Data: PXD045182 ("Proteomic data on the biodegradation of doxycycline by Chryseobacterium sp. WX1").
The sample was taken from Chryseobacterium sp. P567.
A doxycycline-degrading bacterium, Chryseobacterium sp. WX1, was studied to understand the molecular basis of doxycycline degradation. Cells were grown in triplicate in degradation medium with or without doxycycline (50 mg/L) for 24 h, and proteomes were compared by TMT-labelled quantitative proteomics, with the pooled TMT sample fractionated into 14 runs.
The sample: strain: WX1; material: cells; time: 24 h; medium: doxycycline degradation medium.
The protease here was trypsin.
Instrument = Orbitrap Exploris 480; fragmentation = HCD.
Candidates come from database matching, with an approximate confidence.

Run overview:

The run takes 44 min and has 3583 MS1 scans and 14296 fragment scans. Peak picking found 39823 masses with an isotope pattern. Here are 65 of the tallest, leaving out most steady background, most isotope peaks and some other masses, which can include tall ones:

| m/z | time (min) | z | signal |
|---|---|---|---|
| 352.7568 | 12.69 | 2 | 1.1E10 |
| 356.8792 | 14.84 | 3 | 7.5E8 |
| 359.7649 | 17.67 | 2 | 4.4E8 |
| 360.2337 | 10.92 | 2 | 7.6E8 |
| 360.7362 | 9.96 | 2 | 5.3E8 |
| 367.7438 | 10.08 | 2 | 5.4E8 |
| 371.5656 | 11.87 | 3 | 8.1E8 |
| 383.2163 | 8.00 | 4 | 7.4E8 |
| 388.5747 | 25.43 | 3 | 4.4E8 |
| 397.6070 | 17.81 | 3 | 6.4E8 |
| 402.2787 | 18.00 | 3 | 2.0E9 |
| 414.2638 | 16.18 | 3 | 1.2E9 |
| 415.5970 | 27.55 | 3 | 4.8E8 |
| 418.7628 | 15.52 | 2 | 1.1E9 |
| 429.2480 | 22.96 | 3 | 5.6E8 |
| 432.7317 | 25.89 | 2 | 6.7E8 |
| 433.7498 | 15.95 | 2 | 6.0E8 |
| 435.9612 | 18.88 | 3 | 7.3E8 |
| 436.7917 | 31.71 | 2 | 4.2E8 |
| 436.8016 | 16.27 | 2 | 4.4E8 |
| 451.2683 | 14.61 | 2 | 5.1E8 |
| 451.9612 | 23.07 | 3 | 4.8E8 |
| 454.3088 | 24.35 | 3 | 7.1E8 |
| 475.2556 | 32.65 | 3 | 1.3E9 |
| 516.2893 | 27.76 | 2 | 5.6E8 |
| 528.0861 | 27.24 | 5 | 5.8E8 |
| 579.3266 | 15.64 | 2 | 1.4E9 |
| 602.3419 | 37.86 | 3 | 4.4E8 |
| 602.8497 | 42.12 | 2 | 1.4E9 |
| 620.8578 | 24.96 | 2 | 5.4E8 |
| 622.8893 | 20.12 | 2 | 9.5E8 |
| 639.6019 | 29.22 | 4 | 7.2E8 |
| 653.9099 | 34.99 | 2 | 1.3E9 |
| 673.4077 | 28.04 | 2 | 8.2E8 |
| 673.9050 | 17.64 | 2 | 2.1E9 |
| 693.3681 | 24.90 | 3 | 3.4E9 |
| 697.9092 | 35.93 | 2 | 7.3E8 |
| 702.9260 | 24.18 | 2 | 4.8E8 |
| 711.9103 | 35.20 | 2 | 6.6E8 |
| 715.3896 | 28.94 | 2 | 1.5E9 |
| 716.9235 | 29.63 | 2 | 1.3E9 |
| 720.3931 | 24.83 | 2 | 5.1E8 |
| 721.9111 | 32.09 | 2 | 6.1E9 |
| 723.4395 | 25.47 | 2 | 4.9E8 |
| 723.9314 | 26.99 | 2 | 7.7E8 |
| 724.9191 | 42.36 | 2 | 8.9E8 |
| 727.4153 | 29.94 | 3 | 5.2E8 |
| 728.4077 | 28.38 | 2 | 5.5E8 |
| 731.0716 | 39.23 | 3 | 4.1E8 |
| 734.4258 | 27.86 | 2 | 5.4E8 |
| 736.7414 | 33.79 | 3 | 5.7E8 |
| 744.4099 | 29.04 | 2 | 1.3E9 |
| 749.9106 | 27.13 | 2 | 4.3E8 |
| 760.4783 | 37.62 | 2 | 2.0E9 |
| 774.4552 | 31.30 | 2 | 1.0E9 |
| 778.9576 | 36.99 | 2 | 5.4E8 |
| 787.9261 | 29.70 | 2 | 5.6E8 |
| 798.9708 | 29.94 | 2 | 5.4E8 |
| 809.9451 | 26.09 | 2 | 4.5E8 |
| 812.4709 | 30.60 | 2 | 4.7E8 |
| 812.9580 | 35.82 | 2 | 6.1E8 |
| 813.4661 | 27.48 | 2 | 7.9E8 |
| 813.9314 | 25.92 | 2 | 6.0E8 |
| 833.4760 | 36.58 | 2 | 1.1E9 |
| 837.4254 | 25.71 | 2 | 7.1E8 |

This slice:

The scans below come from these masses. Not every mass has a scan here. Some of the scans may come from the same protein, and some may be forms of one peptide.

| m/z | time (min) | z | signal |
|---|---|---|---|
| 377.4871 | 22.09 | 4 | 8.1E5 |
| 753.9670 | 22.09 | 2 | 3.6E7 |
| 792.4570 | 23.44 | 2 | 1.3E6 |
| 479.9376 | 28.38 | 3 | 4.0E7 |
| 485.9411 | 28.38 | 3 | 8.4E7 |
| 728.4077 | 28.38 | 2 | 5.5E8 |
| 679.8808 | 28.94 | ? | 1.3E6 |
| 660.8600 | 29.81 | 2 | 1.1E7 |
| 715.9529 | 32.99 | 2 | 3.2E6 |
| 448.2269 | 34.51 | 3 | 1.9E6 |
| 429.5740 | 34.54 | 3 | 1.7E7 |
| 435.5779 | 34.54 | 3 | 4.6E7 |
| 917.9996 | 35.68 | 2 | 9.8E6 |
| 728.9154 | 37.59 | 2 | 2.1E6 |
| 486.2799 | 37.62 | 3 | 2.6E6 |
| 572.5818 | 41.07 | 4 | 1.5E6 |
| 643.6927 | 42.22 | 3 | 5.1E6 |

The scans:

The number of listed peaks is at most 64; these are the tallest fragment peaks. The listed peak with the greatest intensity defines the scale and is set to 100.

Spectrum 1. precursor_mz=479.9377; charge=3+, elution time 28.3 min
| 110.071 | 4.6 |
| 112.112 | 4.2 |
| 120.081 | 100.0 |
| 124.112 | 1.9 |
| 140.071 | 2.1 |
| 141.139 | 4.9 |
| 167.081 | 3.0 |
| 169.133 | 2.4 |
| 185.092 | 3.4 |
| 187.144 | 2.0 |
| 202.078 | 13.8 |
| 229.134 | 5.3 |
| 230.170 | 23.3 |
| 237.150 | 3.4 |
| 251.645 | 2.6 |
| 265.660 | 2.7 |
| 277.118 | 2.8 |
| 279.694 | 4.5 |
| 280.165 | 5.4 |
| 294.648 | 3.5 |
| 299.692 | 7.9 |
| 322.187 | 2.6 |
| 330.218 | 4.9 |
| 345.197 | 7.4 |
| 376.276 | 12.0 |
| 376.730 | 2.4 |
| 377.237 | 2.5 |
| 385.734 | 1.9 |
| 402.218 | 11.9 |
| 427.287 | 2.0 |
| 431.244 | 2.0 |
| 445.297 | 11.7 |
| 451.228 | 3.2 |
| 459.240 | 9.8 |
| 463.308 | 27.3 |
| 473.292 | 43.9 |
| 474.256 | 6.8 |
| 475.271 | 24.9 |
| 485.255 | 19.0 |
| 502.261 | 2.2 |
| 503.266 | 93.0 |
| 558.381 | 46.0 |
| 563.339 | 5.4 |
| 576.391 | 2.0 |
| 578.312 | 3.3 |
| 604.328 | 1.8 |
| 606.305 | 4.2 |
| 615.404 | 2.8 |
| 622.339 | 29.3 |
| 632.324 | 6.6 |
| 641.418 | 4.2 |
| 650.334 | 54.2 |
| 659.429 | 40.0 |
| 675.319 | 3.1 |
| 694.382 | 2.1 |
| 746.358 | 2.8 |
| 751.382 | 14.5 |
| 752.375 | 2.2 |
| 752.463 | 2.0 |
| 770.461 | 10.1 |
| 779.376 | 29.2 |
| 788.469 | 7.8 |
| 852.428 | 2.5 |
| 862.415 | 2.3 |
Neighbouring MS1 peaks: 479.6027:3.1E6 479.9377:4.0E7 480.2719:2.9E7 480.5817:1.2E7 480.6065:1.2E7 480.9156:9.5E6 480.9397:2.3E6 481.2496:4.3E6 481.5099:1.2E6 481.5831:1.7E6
Fragment ions: none
First choice: not identified

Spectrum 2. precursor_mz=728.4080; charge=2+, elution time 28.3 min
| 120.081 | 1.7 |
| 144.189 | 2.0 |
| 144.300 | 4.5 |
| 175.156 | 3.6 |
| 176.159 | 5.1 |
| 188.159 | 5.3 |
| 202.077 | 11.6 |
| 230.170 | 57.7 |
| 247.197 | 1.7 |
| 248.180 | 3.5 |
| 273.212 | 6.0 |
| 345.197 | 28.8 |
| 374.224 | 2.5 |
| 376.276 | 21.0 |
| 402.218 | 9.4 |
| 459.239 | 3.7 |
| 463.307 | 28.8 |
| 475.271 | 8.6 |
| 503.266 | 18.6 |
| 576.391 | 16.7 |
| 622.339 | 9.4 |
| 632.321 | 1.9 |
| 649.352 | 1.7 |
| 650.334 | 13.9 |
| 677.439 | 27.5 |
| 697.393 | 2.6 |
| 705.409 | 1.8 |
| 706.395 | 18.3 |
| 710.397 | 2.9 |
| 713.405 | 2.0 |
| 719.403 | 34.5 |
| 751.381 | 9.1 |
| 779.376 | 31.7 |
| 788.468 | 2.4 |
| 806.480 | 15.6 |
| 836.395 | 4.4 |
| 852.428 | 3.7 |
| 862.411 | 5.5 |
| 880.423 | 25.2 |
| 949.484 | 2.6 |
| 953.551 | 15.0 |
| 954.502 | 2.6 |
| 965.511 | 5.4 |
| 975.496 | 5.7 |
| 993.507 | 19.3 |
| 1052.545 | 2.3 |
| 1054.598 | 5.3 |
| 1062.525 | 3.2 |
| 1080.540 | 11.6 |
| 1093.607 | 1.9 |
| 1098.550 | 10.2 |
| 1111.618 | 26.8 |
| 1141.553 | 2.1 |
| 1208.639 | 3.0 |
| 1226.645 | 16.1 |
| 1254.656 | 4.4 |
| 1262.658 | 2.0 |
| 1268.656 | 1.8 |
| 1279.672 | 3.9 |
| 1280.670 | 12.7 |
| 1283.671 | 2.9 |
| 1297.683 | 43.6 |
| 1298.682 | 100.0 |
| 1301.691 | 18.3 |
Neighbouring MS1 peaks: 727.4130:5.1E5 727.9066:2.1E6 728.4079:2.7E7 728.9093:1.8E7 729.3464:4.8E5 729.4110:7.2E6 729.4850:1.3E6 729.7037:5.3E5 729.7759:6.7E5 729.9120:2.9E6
Fragment ions: {"120.081": "F immonium", "230.170": "intact tag", "345.197": "b1", "374.224": "a2", "376.276": "y1", "402.218": "b2", "463.307": "y2", "475.271": "a3", "503.266": "b3", "576.391": "y3", "622.339": "a4", "632.321": "b4-H2O", "650.334": "b4", "677.439": "y4", "719.403": "p-H2O++", "751.381": "a5", "779.376": "b5", "788.468": "y5-H2O", "806.480": "y5", "852.428": "a6", "862.411": "b6-H2O", "880.423": "b6", "953.551": "y6", "965.511": "a7", "975.496": "b7-H2O", "993.507": "b7", "1052.545": "a8", "1054.598": "y7", "1062.525": "b8-H2O", "1080.540": "b8", "1093.607": "y8-H2O", "1111.618": "y8"}
First choice: [TMT6plex]-DGTFETLSK[TMT6plex]
Match confidence: 99%
Other possibilities: nothing close
Source protein: Small ribosomal subunit protein uS2 (rpsB, A0A411DHX8, Chryseobacterium indologenes)

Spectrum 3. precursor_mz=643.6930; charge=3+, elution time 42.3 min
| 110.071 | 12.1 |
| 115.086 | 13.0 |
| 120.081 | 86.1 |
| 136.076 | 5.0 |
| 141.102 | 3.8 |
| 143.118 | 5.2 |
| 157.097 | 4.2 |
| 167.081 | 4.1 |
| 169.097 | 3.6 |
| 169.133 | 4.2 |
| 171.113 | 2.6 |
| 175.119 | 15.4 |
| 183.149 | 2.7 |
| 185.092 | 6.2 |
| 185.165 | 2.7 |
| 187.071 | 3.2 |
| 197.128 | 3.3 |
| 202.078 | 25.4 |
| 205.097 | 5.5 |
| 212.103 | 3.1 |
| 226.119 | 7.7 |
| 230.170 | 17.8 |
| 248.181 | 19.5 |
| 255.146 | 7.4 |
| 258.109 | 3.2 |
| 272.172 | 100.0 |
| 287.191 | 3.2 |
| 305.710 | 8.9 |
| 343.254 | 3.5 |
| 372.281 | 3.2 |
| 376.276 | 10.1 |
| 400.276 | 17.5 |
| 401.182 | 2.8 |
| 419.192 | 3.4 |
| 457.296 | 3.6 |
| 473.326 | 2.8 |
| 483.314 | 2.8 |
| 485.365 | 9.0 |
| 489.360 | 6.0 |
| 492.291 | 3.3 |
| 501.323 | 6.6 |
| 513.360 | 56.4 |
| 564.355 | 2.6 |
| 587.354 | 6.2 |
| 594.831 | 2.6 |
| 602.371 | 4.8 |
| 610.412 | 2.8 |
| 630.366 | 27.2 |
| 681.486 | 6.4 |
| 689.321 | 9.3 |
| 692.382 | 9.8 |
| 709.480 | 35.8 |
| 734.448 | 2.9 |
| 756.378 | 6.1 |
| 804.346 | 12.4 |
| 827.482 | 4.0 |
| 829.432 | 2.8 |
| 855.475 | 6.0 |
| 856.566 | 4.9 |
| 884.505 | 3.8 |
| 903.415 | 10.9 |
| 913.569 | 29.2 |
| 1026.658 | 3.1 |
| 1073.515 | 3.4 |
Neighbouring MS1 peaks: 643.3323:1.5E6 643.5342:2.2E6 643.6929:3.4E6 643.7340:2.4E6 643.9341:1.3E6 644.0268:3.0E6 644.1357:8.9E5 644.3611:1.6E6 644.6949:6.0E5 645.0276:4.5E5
Fragment ions: {"120.081": "F immonium", "143.118": "int. GI-CO", "169.133": "int. PV-CO", "171.113": "int. GI", "175.119": "y1", "197.128": "int. PV", "205.097": "int. FG", "230.170": "intact tag", "255.146": "y2-NH3", "272.172": "y2", "343.254": "b1", "372.281": "a2", "400.276": "b2", "485.365": "a3", "513.360": "b3", "610.412": "b4", "681.486": "a5", "689.321": "y6", "709.480": "b5", "804.346": "y7", "903.415": "y8", "913.569": "b7", "1026.658": "b8", "1073.515": "y10"}
First choice: [TMT6plex]-LGIPVFGIVDTNSDPR
Match confidence: 99%
Other possibilities: nothing close
Source protein: Small ribosomal subunit protein uS2 (rpsB, A0A411DHX8, Chryseobacterium indologenes)

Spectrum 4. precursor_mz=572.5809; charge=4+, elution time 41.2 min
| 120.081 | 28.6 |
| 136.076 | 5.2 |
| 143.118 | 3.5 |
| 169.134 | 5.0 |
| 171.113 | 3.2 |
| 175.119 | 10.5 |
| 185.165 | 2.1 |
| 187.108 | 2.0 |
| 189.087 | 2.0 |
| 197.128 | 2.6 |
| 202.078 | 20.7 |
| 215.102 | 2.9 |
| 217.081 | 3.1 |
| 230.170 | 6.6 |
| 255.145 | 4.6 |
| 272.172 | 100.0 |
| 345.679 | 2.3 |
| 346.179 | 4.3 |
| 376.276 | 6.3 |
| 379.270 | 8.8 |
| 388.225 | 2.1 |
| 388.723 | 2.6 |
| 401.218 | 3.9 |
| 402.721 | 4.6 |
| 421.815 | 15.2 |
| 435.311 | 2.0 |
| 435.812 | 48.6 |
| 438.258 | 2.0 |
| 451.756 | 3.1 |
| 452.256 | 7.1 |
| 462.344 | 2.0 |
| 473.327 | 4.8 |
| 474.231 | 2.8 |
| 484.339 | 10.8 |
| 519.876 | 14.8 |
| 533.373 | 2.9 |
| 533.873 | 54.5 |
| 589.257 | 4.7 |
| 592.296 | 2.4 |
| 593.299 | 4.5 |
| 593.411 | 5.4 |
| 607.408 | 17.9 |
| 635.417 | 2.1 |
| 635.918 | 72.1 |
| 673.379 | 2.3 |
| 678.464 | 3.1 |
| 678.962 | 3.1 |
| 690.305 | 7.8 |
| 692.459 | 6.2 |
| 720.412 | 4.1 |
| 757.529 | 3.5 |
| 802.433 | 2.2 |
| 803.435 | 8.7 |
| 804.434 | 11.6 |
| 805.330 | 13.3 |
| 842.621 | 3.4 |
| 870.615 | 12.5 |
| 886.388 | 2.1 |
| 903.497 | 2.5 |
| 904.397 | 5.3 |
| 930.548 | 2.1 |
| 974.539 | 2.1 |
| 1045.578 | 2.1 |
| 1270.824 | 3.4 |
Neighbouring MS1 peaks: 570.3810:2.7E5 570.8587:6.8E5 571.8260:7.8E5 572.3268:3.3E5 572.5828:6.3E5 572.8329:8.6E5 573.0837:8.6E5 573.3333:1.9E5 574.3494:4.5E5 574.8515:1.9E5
Fragment ions: {"120.081": "F immonium", "143.118": "int. LG-CO", "169.134": "int. PV-CO", "171.113": "int. LG", "175.119": "y1", "187.108": "int. VD-CO", "189.087": "int. DT-CO", "197.128": "int. PV", "215.102": "int. VD", "217.081": "int. DT", "230.170": "intact tag", "255.145": "y2-NH3", "272.172": "y2", "379.270": "b3++", "401.218": "int. PVFG", "435.812": "b4++", "474.231": "y4", "484.339": "b5++", "533.873": "b6++", "589.257": "y5", "607.408": "b7++", "635.918": "b8++", "690.305": "y6", "692.459": "b9++", "757.529": "b3", "805.330": "y7", "842.621": "a4", "870.615": "b4", "886.388": "y8-H2O", "904.397": "y8", "1270.824": "b8"}
First choice: [TMT6plex]-K[TMT6plex]LGIPVFGIVDTN[Deamidated]SDPR
Match confidence: 99%
Other possibilities: nothing close
Source protein: Small ribosomal subunit protein uS2 (rpsB, A0A411DHX8, Chryseobacterium indologenes)

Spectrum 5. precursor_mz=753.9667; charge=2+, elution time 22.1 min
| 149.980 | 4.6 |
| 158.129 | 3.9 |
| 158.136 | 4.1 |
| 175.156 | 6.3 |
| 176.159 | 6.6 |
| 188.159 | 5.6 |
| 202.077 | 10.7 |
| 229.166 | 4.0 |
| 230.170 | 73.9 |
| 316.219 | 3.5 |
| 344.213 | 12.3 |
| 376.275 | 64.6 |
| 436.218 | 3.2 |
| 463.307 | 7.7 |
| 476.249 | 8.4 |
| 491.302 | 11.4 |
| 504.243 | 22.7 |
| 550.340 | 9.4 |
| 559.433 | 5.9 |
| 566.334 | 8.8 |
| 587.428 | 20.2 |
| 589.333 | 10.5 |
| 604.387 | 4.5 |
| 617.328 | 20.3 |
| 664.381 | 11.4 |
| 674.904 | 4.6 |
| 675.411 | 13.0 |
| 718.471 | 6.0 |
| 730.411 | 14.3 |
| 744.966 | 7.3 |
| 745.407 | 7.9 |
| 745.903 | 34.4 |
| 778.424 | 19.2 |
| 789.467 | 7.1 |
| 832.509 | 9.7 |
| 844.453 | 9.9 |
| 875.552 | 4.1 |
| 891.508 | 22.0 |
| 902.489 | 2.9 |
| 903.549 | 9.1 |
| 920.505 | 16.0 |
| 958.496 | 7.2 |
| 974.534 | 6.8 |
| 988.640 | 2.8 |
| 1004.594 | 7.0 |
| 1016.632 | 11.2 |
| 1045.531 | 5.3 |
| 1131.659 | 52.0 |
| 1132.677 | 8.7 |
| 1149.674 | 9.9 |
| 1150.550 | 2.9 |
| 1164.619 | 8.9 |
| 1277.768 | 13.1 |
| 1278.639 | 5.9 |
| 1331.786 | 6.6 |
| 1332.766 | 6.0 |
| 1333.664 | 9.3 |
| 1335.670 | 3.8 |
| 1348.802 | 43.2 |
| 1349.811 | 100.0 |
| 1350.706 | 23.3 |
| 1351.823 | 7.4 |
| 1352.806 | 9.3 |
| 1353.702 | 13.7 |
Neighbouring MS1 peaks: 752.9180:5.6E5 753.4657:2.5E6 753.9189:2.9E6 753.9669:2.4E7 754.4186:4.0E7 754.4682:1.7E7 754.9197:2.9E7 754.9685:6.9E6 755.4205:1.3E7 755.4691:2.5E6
Fragment ions: {"230.170": "intact tag", "376.275": "y1", "491.302": "y2", "559.433": "a1", "566.334": "b6++", "587.428": "b1", "604.387": "y3", "718.471": "b2", "744.966": "p-H2O++", "789.467": "y5", "832.509": "b3", "875.552": "a4", "902.489": "y6-H2O", "903.549": "b4", "920.505": "y6", "988.640": "a5", "1016.632": "b5", "1131.659": "b6"}
First choice: [TMT6plex]-K[TMT6plex]MNAIDK[TMT6plex]
Match confidence: 98%
Other possibilities: nothing close
Source protein: Small ribosomal subunit protein uS2 (rpsB, A0A411DHX8, Chryseobacterium indologenes)

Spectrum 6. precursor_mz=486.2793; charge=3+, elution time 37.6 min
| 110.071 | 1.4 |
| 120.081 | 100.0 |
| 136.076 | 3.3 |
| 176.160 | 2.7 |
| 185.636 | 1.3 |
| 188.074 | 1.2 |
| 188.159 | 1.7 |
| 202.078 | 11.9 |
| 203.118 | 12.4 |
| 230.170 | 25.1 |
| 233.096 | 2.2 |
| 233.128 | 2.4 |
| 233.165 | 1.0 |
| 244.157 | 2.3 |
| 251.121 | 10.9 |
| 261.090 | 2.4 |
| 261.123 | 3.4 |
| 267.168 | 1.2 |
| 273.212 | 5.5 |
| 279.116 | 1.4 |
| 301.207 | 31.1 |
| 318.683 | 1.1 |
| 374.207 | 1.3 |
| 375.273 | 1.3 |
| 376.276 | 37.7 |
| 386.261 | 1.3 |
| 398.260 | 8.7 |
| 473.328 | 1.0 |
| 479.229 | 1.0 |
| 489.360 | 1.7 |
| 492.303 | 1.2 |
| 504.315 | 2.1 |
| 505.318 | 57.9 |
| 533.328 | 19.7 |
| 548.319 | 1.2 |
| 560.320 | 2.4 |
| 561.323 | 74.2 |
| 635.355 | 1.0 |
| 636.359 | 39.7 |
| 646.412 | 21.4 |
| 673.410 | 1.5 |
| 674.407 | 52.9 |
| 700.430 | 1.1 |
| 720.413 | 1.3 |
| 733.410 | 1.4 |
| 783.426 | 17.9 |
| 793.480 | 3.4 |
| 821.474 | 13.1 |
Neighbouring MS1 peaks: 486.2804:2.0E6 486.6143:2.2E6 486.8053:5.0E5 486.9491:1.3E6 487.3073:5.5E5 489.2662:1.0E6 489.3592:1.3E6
Fragment ions: {"120.081": "F immonium", "136.076": "Y immonium", "230.170": "intact tag", "233.096": "int. ME-CO", "233.128": "int. PY-CO", "244.157": "y2-H2O++", "251.121": "int. FM-CO", "261.090": "int. ME", "261.123": "int. PY", "273.212": "a1", "279.116": "int. FM", "301.207": "b1", "318.683": "y3++", "374.207": "int. PYI", "376.276": "y1", "398.260": "b2", "505.318": "y2", "533.328": "a3", "561.323": "b3", "636.359": "y3", "646.412": "a4", "674.407": "b4", "783.426": "y4", "793.480": "a5", "821.474": "b5"}
First choice: [TMT6plex]-APYIFMEK[TMT6plex]
Match confidence: 95%
Other possibilities: nothing close
Source protein: Small ribosomal subunit protein uS2 (rpsB, A0A411DHX8, Chryseobacterium indologenes)

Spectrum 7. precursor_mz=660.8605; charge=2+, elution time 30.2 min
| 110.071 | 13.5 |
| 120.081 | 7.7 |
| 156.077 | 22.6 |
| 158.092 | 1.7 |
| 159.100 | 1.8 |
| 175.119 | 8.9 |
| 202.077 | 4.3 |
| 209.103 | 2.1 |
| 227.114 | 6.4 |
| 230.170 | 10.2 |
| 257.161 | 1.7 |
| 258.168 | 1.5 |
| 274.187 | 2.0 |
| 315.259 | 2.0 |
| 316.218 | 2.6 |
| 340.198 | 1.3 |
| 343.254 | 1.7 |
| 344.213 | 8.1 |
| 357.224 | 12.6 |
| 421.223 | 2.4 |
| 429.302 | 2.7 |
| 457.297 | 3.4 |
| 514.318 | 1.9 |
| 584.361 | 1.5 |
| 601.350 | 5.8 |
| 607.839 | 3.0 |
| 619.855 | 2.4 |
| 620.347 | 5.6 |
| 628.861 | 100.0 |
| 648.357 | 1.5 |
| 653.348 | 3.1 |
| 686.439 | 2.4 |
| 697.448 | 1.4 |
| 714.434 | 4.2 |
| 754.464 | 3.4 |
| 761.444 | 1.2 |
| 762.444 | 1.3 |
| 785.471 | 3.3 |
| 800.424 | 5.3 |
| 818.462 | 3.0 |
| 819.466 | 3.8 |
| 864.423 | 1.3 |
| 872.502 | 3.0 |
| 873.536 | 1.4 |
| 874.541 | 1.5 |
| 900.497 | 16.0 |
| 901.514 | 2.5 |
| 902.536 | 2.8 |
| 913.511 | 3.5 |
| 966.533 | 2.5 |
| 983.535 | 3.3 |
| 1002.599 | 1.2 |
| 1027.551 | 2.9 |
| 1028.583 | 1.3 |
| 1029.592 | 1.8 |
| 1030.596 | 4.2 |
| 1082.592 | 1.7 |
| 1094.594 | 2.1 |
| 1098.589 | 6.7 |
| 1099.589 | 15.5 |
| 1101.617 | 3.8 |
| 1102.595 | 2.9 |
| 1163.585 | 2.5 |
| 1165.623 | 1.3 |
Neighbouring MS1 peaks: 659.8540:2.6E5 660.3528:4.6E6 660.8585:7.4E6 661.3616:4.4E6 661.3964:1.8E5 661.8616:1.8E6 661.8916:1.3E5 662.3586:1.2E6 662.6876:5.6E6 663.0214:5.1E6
Fragment ions: {"158.092": "y1-NH3", "175.119": "y1", "230.170": "intact tag", "257.161": "y2-NH3", "274.187": "y2", "316.218": "a1", "344.213": "b1", "357.224": "y3-CH4SO", "421.223": "y3", "429.302": "a2", "457.297": "b2", "514.318": "b3", "601.350": "b4", "628.861": "p-CH4SO++", "686.439": "a5", "714.434": "b5", "785.471": "b6", "800.424": "y8-CH4SO", "864.423": "y8", "872.502": "a7", "900.497": "b7", "913.511": "y9-CH4SO", "983.535": "b8-CH4SO"}
First choice: [TMT6plex]-NLGSIADM[Oxidation]VR
Match confidence: 99%
Other possibilities: nothing close
Source protein: Small ribosomal subunit protein uS2 (rpsB, A0A411DHX8, Chryseobacterium indologenes)

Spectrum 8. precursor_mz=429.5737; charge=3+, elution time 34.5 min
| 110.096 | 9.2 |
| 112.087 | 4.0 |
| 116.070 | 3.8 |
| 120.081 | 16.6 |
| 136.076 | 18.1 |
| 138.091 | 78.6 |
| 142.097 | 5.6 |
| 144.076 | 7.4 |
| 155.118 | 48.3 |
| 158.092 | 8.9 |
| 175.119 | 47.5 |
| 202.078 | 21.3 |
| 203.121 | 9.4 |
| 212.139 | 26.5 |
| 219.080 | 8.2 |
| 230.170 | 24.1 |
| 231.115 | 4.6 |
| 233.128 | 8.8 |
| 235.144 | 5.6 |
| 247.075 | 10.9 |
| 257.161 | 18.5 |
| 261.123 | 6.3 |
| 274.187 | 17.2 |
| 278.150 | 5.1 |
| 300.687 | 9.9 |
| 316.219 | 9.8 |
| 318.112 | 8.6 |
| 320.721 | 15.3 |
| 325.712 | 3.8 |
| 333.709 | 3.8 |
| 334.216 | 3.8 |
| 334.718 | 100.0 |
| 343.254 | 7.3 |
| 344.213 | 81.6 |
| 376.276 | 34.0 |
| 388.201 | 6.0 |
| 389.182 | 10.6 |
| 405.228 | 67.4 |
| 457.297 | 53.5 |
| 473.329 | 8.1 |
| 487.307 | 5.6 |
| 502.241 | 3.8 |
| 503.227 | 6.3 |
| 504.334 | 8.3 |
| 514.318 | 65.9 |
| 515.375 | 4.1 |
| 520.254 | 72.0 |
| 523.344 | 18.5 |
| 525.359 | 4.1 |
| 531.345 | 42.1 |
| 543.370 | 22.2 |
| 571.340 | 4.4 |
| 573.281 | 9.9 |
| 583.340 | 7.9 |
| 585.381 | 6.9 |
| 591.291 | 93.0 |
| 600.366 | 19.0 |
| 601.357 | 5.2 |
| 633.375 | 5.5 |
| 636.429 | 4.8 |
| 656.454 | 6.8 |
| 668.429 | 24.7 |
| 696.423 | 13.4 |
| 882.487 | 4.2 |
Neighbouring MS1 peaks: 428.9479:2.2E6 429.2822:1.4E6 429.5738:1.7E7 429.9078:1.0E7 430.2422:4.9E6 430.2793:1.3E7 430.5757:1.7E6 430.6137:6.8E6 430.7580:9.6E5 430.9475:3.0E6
Compared with scan 7, the neutral mass is about 34.01 Da lighter. The peaks in common include that scan's b1, b2, b3, y1 and y2.
Fragment ions: {"112.087": "R-NH3 immonium", "158.092": "y1-NH3", "175.119": "y1", "203.121": "int. MV-CO", "219.080": "int. DM-CO", "230.170": "intact tag", "231.115": "int. MV", "247.075": "int. DM", "257.161": "y2-NH3", "274.187": "y2", "316.219": "a1", "318.112": "int. ADM", "344.213": "b1", "388.201": "y3-NH3", "405.228": "y3", "457.297": "b2", "502.241": "y4-H2O", "503.227": "y4-NH3", "514.318": "b3", "520.254": "y4", "573.281": "y5-H2O", "583.340": "b4", "591.291": "y5", "668.429": "a5", "696.423": "b5", "882.487": "b7"}
First choice: [TMT6plex]-NLGS[Dehydrated]IADMVR
Match confidence: 80%
Other possibilities: nothing close
Source protein: Small ribosomal subunit protein uS2 (rpsB, A0A411DHX8, Chryseobacterium indologenes), if the peptide is right

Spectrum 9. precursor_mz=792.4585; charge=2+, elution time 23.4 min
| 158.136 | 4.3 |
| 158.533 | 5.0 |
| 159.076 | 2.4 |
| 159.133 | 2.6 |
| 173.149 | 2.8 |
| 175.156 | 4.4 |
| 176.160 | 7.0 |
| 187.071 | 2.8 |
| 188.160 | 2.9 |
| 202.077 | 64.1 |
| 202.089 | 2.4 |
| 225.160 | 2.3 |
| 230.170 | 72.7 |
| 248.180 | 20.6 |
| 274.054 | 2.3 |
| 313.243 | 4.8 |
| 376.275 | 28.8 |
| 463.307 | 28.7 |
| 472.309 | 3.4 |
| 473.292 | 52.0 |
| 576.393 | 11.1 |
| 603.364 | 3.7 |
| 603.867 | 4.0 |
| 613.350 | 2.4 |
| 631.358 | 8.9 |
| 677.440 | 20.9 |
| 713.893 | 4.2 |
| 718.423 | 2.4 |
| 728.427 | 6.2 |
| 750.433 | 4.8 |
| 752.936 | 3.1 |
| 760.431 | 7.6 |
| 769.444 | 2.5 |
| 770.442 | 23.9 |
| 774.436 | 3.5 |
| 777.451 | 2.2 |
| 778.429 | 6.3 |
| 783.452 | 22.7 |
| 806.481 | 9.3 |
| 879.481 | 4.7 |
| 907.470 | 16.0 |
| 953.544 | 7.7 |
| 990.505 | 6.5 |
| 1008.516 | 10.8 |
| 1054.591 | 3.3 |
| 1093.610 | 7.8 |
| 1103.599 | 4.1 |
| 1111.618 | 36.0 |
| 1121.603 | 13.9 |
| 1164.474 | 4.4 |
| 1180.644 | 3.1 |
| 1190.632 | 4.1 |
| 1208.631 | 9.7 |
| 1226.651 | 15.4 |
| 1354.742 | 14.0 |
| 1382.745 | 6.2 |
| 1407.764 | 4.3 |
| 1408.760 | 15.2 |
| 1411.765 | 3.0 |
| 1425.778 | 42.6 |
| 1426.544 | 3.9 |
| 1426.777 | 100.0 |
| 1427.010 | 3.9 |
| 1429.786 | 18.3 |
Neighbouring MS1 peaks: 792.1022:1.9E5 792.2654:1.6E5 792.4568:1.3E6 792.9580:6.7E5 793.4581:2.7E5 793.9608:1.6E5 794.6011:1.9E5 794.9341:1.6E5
Compared with scan 2, this peptide measures about 128.10 Da heavier. The peaks in common include scan 2's y1, y2, y3, y4, y5, y6, y7 and y8. Shifted by that mass: that scan's b1 to 473.292 (b2 here), b3 to 631.358 (b4 here), b4 to 778.429 (b5 here), b5 to 907.470 (b6 here), b6 to 1008.516 (b7 here).
Fragment ions: {"159.076": "int. GT", "230.170": "intact tag", "376.275": "y1", "463.307": "y2", "473.292": "b2", "576.393": "y3", "603.364": "a4", "613.350": "b4-H2O", "631.358": "b4", "677.440": "y4", "750.433": "a5", "778.429": "b5", "783.452": "p-H2O++", "806.481": "y5", "879.481": "a6", "907.470": "b6", "953.544": "y6", "990.505": "b7-H2O", "1008.516": "b7", "1054.591": "y7", "1093.610": "y8-H2O", "1103.599": "b8-H2O", "1111.618": "y8", "1121.603": "b8", "1180.644": "a9", "1190.632": "b9-H2O", "1208.631": "b9", "1226.651": "y9"}
First choice: K[TMT6plex]DGTFETLSK[TMT6plex]
Match confidence: 80%
Other possibilities: [TMT6plex]-KDGTFETLSK[TMT6plex] (15%)
Source protein: Small ribosomal subunit protein uS2 (rpsB, A0A411DHX8, Chryseobacterium indologenes)

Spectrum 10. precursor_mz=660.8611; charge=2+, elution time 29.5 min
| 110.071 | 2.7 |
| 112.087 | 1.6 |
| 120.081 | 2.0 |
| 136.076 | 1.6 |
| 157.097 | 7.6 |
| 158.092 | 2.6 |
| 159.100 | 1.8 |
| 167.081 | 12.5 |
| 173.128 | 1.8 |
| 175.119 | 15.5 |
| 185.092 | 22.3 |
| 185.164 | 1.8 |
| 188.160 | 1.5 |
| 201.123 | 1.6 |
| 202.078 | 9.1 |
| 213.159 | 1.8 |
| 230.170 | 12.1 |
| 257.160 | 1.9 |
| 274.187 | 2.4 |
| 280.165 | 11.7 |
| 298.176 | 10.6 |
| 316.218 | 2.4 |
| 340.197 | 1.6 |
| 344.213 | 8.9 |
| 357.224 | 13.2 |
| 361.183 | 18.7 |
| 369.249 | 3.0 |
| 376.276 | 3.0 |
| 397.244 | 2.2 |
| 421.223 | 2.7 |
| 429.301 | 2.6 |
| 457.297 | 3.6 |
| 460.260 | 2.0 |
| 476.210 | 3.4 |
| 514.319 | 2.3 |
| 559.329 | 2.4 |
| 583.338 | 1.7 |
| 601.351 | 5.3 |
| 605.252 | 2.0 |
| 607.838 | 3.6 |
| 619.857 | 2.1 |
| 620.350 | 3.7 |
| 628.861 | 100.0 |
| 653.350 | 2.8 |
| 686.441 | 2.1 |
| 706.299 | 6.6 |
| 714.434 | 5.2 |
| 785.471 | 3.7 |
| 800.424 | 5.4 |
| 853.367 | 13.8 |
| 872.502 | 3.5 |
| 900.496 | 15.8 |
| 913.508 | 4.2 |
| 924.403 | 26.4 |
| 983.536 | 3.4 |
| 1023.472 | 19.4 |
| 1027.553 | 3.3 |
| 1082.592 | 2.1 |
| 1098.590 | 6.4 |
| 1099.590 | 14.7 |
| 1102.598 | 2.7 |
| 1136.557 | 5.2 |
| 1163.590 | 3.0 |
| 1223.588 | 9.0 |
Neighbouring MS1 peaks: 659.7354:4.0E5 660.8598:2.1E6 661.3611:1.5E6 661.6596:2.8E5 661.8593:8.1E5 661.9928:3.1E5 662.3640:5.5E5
The same precursor as scan 7. Recurring here: that scan's b3, b4, b5, b6, b7, y1, y2 and y3.
Fragment ions: {"112.087": "R-NH3 immonium", "158.092": "y1-NH3", "175.119": "y1", "230.170": "intact tag", "257.160": "y2-NH3", "274.187": "y2", "316.218": "a1", "344.213": "b1", "357.224": "y3-CH4SO", "421.223": "y3", "429.301": "a2", "457.297": "b2", "514.319": "b3", "583.338": "b4-H2O", "601.351": "b4", "628.861": "p-CH4SO++", "686.441": "a5", "714.434": "b5", "785.471": "b6", "800.424": "y8-CH4SO", "872.502": "a7", "900.496": "b7", "913.508": "y9-CH4SO", "983.536": "b8-CH4SO"}
First choice: [TMT6plex]-NLGSIADM[Oxidation]VR
Match confidence: 99%
Other possibilities: nothing close
Source protein: Small ribosomal subunit protein uS2 (rpsB, A0A411DHX8, Chryseobacterium indologenes)

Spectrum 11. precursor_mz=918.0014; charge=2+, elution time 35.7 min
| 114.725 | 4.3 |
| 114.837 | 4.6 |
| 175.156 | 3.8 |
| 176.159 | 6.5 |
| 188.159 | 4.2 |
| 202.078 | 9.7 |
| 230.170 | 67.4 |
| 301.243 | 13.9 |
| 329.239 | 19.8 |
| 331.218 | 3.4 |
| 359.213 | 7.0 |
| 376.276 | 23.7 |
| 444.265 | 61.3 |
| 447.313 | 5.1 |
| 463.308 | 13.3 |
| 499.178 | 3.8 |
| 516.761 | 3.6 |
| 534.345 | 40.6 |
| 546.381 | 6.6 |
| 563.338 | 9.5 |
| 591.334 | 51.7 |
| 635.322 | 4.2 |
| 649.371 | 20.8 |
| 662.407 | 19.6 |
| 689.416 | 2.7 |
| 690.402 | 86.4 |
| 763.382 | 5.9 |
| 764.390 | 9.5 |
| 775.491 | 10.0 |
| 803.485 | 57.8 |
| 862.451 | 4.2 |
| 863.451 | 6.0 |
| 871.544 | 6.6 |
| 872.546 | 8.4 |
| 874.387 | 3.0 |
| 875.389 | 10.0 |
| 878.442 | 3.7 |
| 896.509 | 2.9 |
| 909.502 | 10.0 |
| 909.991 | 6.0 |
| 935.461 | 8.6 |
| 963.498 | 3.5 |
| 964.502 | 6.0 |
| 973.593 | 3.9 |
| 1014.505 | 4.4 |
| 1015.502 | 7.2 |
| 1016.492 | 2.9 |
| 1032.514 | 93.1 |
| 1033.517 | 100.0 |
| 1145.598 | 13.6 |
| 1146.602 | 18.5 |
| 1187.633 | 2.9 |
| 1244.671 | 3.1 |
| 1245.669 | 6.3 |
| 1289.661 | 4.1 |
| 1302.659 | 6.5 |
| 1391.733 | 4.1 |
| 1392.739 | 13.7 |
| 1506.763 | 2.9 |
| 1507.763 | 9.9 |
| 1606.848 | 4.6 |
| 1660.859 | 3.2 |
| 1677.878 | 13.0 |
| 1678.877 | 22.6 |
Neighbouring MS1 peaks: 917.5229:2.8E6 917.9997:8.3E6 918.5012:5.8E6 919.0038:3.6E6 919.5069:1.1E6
Fragment ions: {"230.170": "intact tag", "301.243": "a1", "329.239": "b1", "376.276": "y1", "444.265": "b2", "463.308": "y2", "499.178": "int. PGNDD", "516.761": "y8++", "534.345": "y3", "563.338": "a3", "591.334": "b3", "649.371": "y4", "662.407": "a4", "690.402": "b4", "775.491": "a5", "803.485": "b5", "878.442": "y6", "935.461": "y7", "1014.505": "y8-H2O", "1032.514": "y8", "1033.517": "y8 isotope", "1145.598": "y9", "1146.602": "y9 isotope", "1244.671": "y10", "1391.733": "y11", "1506.763": "y12"}
First choice: [TMT6plex]-VDFVIPGNDDASK[TMT6plex]
Match confidence: 99%
Other possibilities: nothing close
Source protein: Small ribosomal subunit protein uS2 (rpsB, A0A411DHX8, Chryseobacterium indologenes)

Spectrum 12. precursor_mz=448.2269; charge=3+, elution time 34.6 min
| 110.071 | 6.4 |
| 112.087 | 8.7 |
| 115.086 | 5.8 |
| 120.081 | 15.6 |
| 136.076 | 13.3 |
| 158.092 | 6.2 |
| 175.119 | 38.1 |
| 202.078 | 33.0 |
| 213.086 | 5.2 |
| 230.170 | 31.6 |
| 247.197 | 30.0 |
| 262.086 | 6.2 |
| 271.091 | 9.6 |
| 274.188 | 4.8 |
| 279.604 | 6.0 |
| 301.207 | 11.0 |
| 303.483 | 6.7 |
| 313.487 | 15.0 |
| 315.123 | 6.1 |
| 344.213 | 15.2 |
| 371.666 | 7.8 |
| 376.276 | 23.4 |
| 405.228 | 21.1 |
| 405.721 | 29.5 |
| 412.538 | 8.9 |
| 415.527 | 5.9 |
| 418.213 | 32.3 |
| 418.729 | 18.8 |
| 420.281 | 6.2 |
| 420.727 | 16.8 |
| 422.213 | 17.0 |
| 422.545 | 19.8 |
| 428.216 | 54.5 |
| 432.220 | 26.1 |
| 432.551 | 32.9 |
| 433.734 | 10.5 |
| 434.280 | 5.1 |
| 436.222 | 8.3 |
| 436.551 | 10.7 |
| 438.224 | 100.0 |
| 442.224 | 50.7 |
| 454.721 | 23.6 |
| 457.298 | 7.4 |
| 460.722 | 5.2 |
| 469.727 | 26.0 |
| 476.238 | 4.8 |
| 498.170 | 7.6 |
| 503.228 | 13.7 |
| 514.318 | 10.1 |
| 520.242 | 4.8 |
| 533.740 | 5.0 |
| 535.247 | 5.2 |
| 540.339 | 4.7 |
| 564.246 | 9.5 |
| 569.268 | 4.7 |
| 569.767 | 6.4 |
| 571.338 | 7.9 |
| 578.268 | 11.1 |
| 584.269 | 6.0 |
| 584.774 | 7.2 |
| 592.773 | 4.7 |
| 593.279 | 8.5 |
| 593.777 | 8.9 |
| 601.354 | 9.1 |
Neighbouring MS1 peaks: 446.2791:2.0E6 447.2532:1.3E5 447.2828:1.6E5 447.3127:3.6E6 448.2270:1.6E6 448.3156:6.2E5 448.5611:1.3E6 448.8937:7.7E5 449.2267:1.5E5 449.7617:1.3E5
Against scan 10, this peptide measures about 21.95 Da heavier. Shared peaks include that scan's b1, b2, b3, b4, y1 and y2.
Fragment ions: {"112.087": "R-NH3 immonium", "158.092": "y1-NH3", "175.119": "y1", "230.170": "intact tag", "271.091": "y4-NH3++", "274.188": "y2", "279.604": "y4++", "315.123": "y5++", "344.213": "b1", "371.666": "y6++", "405.228": "y3", "442.224": "p-H2O+++", "457.298": "b2", "514.318": "b3", "601.354": "b4"}
First choice: [TMT6plex]-NLGSIADMVR, carrying a calcium ion in place of two protons (+37.947 Da) at an undetermined site
Match confidence: 90%
Other possibilities: nothing close
Source protein: Small ribosomal subunit protein uS2 (rpsB, A0A411DHX8, Chryseobacterium indologenes)

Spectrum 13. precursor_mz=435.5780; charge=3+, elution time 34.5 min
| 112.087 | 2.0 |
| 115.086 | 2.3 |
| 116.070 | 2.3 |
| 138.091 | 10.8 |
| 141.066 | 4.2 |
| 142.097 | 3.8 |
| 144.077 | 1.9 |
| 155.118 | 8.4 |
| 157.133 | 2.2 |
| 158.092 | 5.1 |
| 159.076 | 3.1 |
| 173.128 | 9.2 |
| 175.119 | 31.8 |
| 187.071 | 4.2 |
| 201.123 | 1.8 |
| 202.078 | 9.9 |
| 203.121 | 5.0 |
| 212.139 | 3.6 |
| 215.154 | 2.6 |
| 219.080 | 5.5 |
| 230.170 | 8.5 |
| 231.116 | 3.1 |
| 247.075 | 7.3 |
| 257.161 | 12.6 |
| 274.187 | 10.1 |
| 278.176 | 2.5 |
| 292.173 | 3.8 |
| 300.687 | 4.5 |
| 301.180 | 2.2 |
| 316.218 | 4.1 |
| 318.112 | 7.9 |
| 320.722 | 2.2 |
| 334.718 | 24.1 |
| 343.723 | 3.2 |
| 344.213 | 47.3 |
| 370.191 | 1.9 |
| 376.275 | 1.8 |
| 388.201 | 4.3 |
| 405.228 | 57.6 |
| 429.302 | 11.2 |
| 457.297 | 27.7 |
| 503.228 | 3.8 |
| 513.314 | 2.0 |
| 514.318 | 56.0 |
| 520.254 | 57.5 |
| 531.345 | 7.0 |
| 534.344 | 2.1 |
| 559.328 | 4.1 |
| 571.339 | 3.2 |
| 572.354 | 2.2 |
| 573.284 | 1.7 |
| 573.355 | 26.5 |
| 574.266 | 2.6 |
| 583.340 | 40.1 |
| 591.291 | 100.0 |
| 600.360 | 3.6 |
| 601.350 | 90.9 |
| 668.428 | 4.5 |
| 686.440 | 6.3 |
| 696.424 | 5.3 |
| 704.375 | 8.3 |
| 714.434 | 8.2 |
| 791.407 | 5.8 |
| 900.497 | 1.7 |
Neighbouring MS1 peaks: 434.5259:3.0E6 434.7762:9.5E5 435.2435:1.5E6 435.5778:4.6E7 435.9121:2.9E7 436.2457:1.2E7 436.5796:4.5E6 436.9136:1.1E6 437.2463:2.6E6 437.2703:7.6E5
Compared with scan 7, this peptide measures about 15.99 Da lighter. Shared peaks include that scan's b1, b2, b3, b4, b5, b7, y1 and y2. Moved by the same mass: scan 7's y3 to 405.228.
Fragment ions: {"112.087": "R-NH3 immonium", "158.092": "y1-NH3", "159.076": "int. AD-CO", "173.128": "int. SI-CO", "175.119": "y1", "187.071": "int. AD", "201.123": "int. SI", "203.121": "int. MV-CO", "219.080": "int. DM-CO", "230.170": "intact tag", "231.116": "int. MV", "247.075": "int. DM", "257.161": "y2-NH3", "274.187": "y2", "316.218": "a1", "318.112": "int. ADM", "344.213": "b1", "388.201": "y3-NH3", "405.228": "y3", "429.302": "a2", "457.297": "b2", "503.228": "y4-NH3", "514.318": "b3", "520.254": "y4", "573.284": "y5-H2O", "573.355": "a4", "574.266": "y5-NH3", "583.340": "b4-H2O", "591.291": "y5", "601.350": "b4", "686.440": "a5", "696.424": "b5-H2O", "704.375": "y6", "714.434": "b5", "791.407": "y7", "900.497": "b7"}
First choice: [TMT6plex]-NLGSIADMVR
Match confidence: 99%
Other possibilities: nothing close
Source protein: Small ribosomal subunit protein uS2 (rpsB, A0A411DHX8, Chryseobacterium indologenes)

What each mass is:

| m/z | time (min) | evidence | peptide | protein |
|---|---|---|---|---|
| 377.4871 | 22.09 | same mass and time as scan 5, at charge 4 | [TMT6plex]-K[TMT6plex]MNAIDK[TMT6plex] | rpsB |
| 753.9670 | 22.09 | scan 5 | [TMT6plex]-K[TMT6plex]MNAIDK[TMT6plex] | rpsB |
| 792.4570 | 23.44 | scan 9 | K[TMT6plex]DGTFETLSK[TMT6plex] (site uncertain) | rpsB |
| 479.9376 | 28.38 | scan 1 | unlabelled | - |
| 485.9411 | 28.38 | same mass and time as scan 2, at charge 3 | [TMT6plex]-DGTFETLSK[TMT6plex] | rpsB |
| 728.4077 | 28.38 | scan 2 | [TMT6plex]-DGTFETLSK[TMT6plex] | rpsB |
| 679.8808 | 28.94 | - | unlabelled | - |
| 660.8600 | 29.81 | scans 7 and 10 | [TMT6plex]-NLGSIADM[Oxidation]VR | rpsB |
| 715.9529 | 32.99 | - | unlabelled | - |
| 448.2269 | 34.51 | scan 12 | [TMT6plex]-NLGSIADMVR + a calcium ion in place of two protons (+37.947 Da) (site open) | rpsB |
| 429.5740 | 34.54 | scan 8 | [TMT6plex]-NLGS[Dehydrated]IADMVR (uncertain) | rpsB, if the peptide is right |
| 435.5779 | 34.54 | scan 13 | [TMT6plex]-NLGSIADMVR | rpsB |
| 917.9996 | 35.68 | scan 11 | [TMT6plex]-VDFVIPGNDDASK[TMT6plex] | rpsB |
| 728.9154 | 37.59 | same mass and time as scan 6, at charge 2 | [TMT6plex]-APYIFMEK[TMT6plex] | rpsB |
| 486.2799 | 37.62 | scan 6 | [TMT6plex]-APYIFMEK[TMT6plex] | rpsB |
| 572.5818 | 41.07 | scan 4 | [TMT6plex]-K[TMT6plex]LGIPVFGIVDTN[Deamidated]SDPR | rpsB |
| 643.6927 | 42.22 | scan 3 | [TMT6plex]-LGIPVFGIVDTNSDPR | rpsB |

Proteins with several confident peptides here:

- Scans 2, 3, 4, 5, 6, 7, 9, 10, 11, 12 and 13: 8 peptides of Small ribosomal subunit protein uS2 (rpsB, A0A411DHX8, Chryseobacterium indologenes). These scans cover residues 28-35, 113-119, 122-131, 147-156, 178-194 and 196-208 of its 253 residues. Scan 8 may belong here too.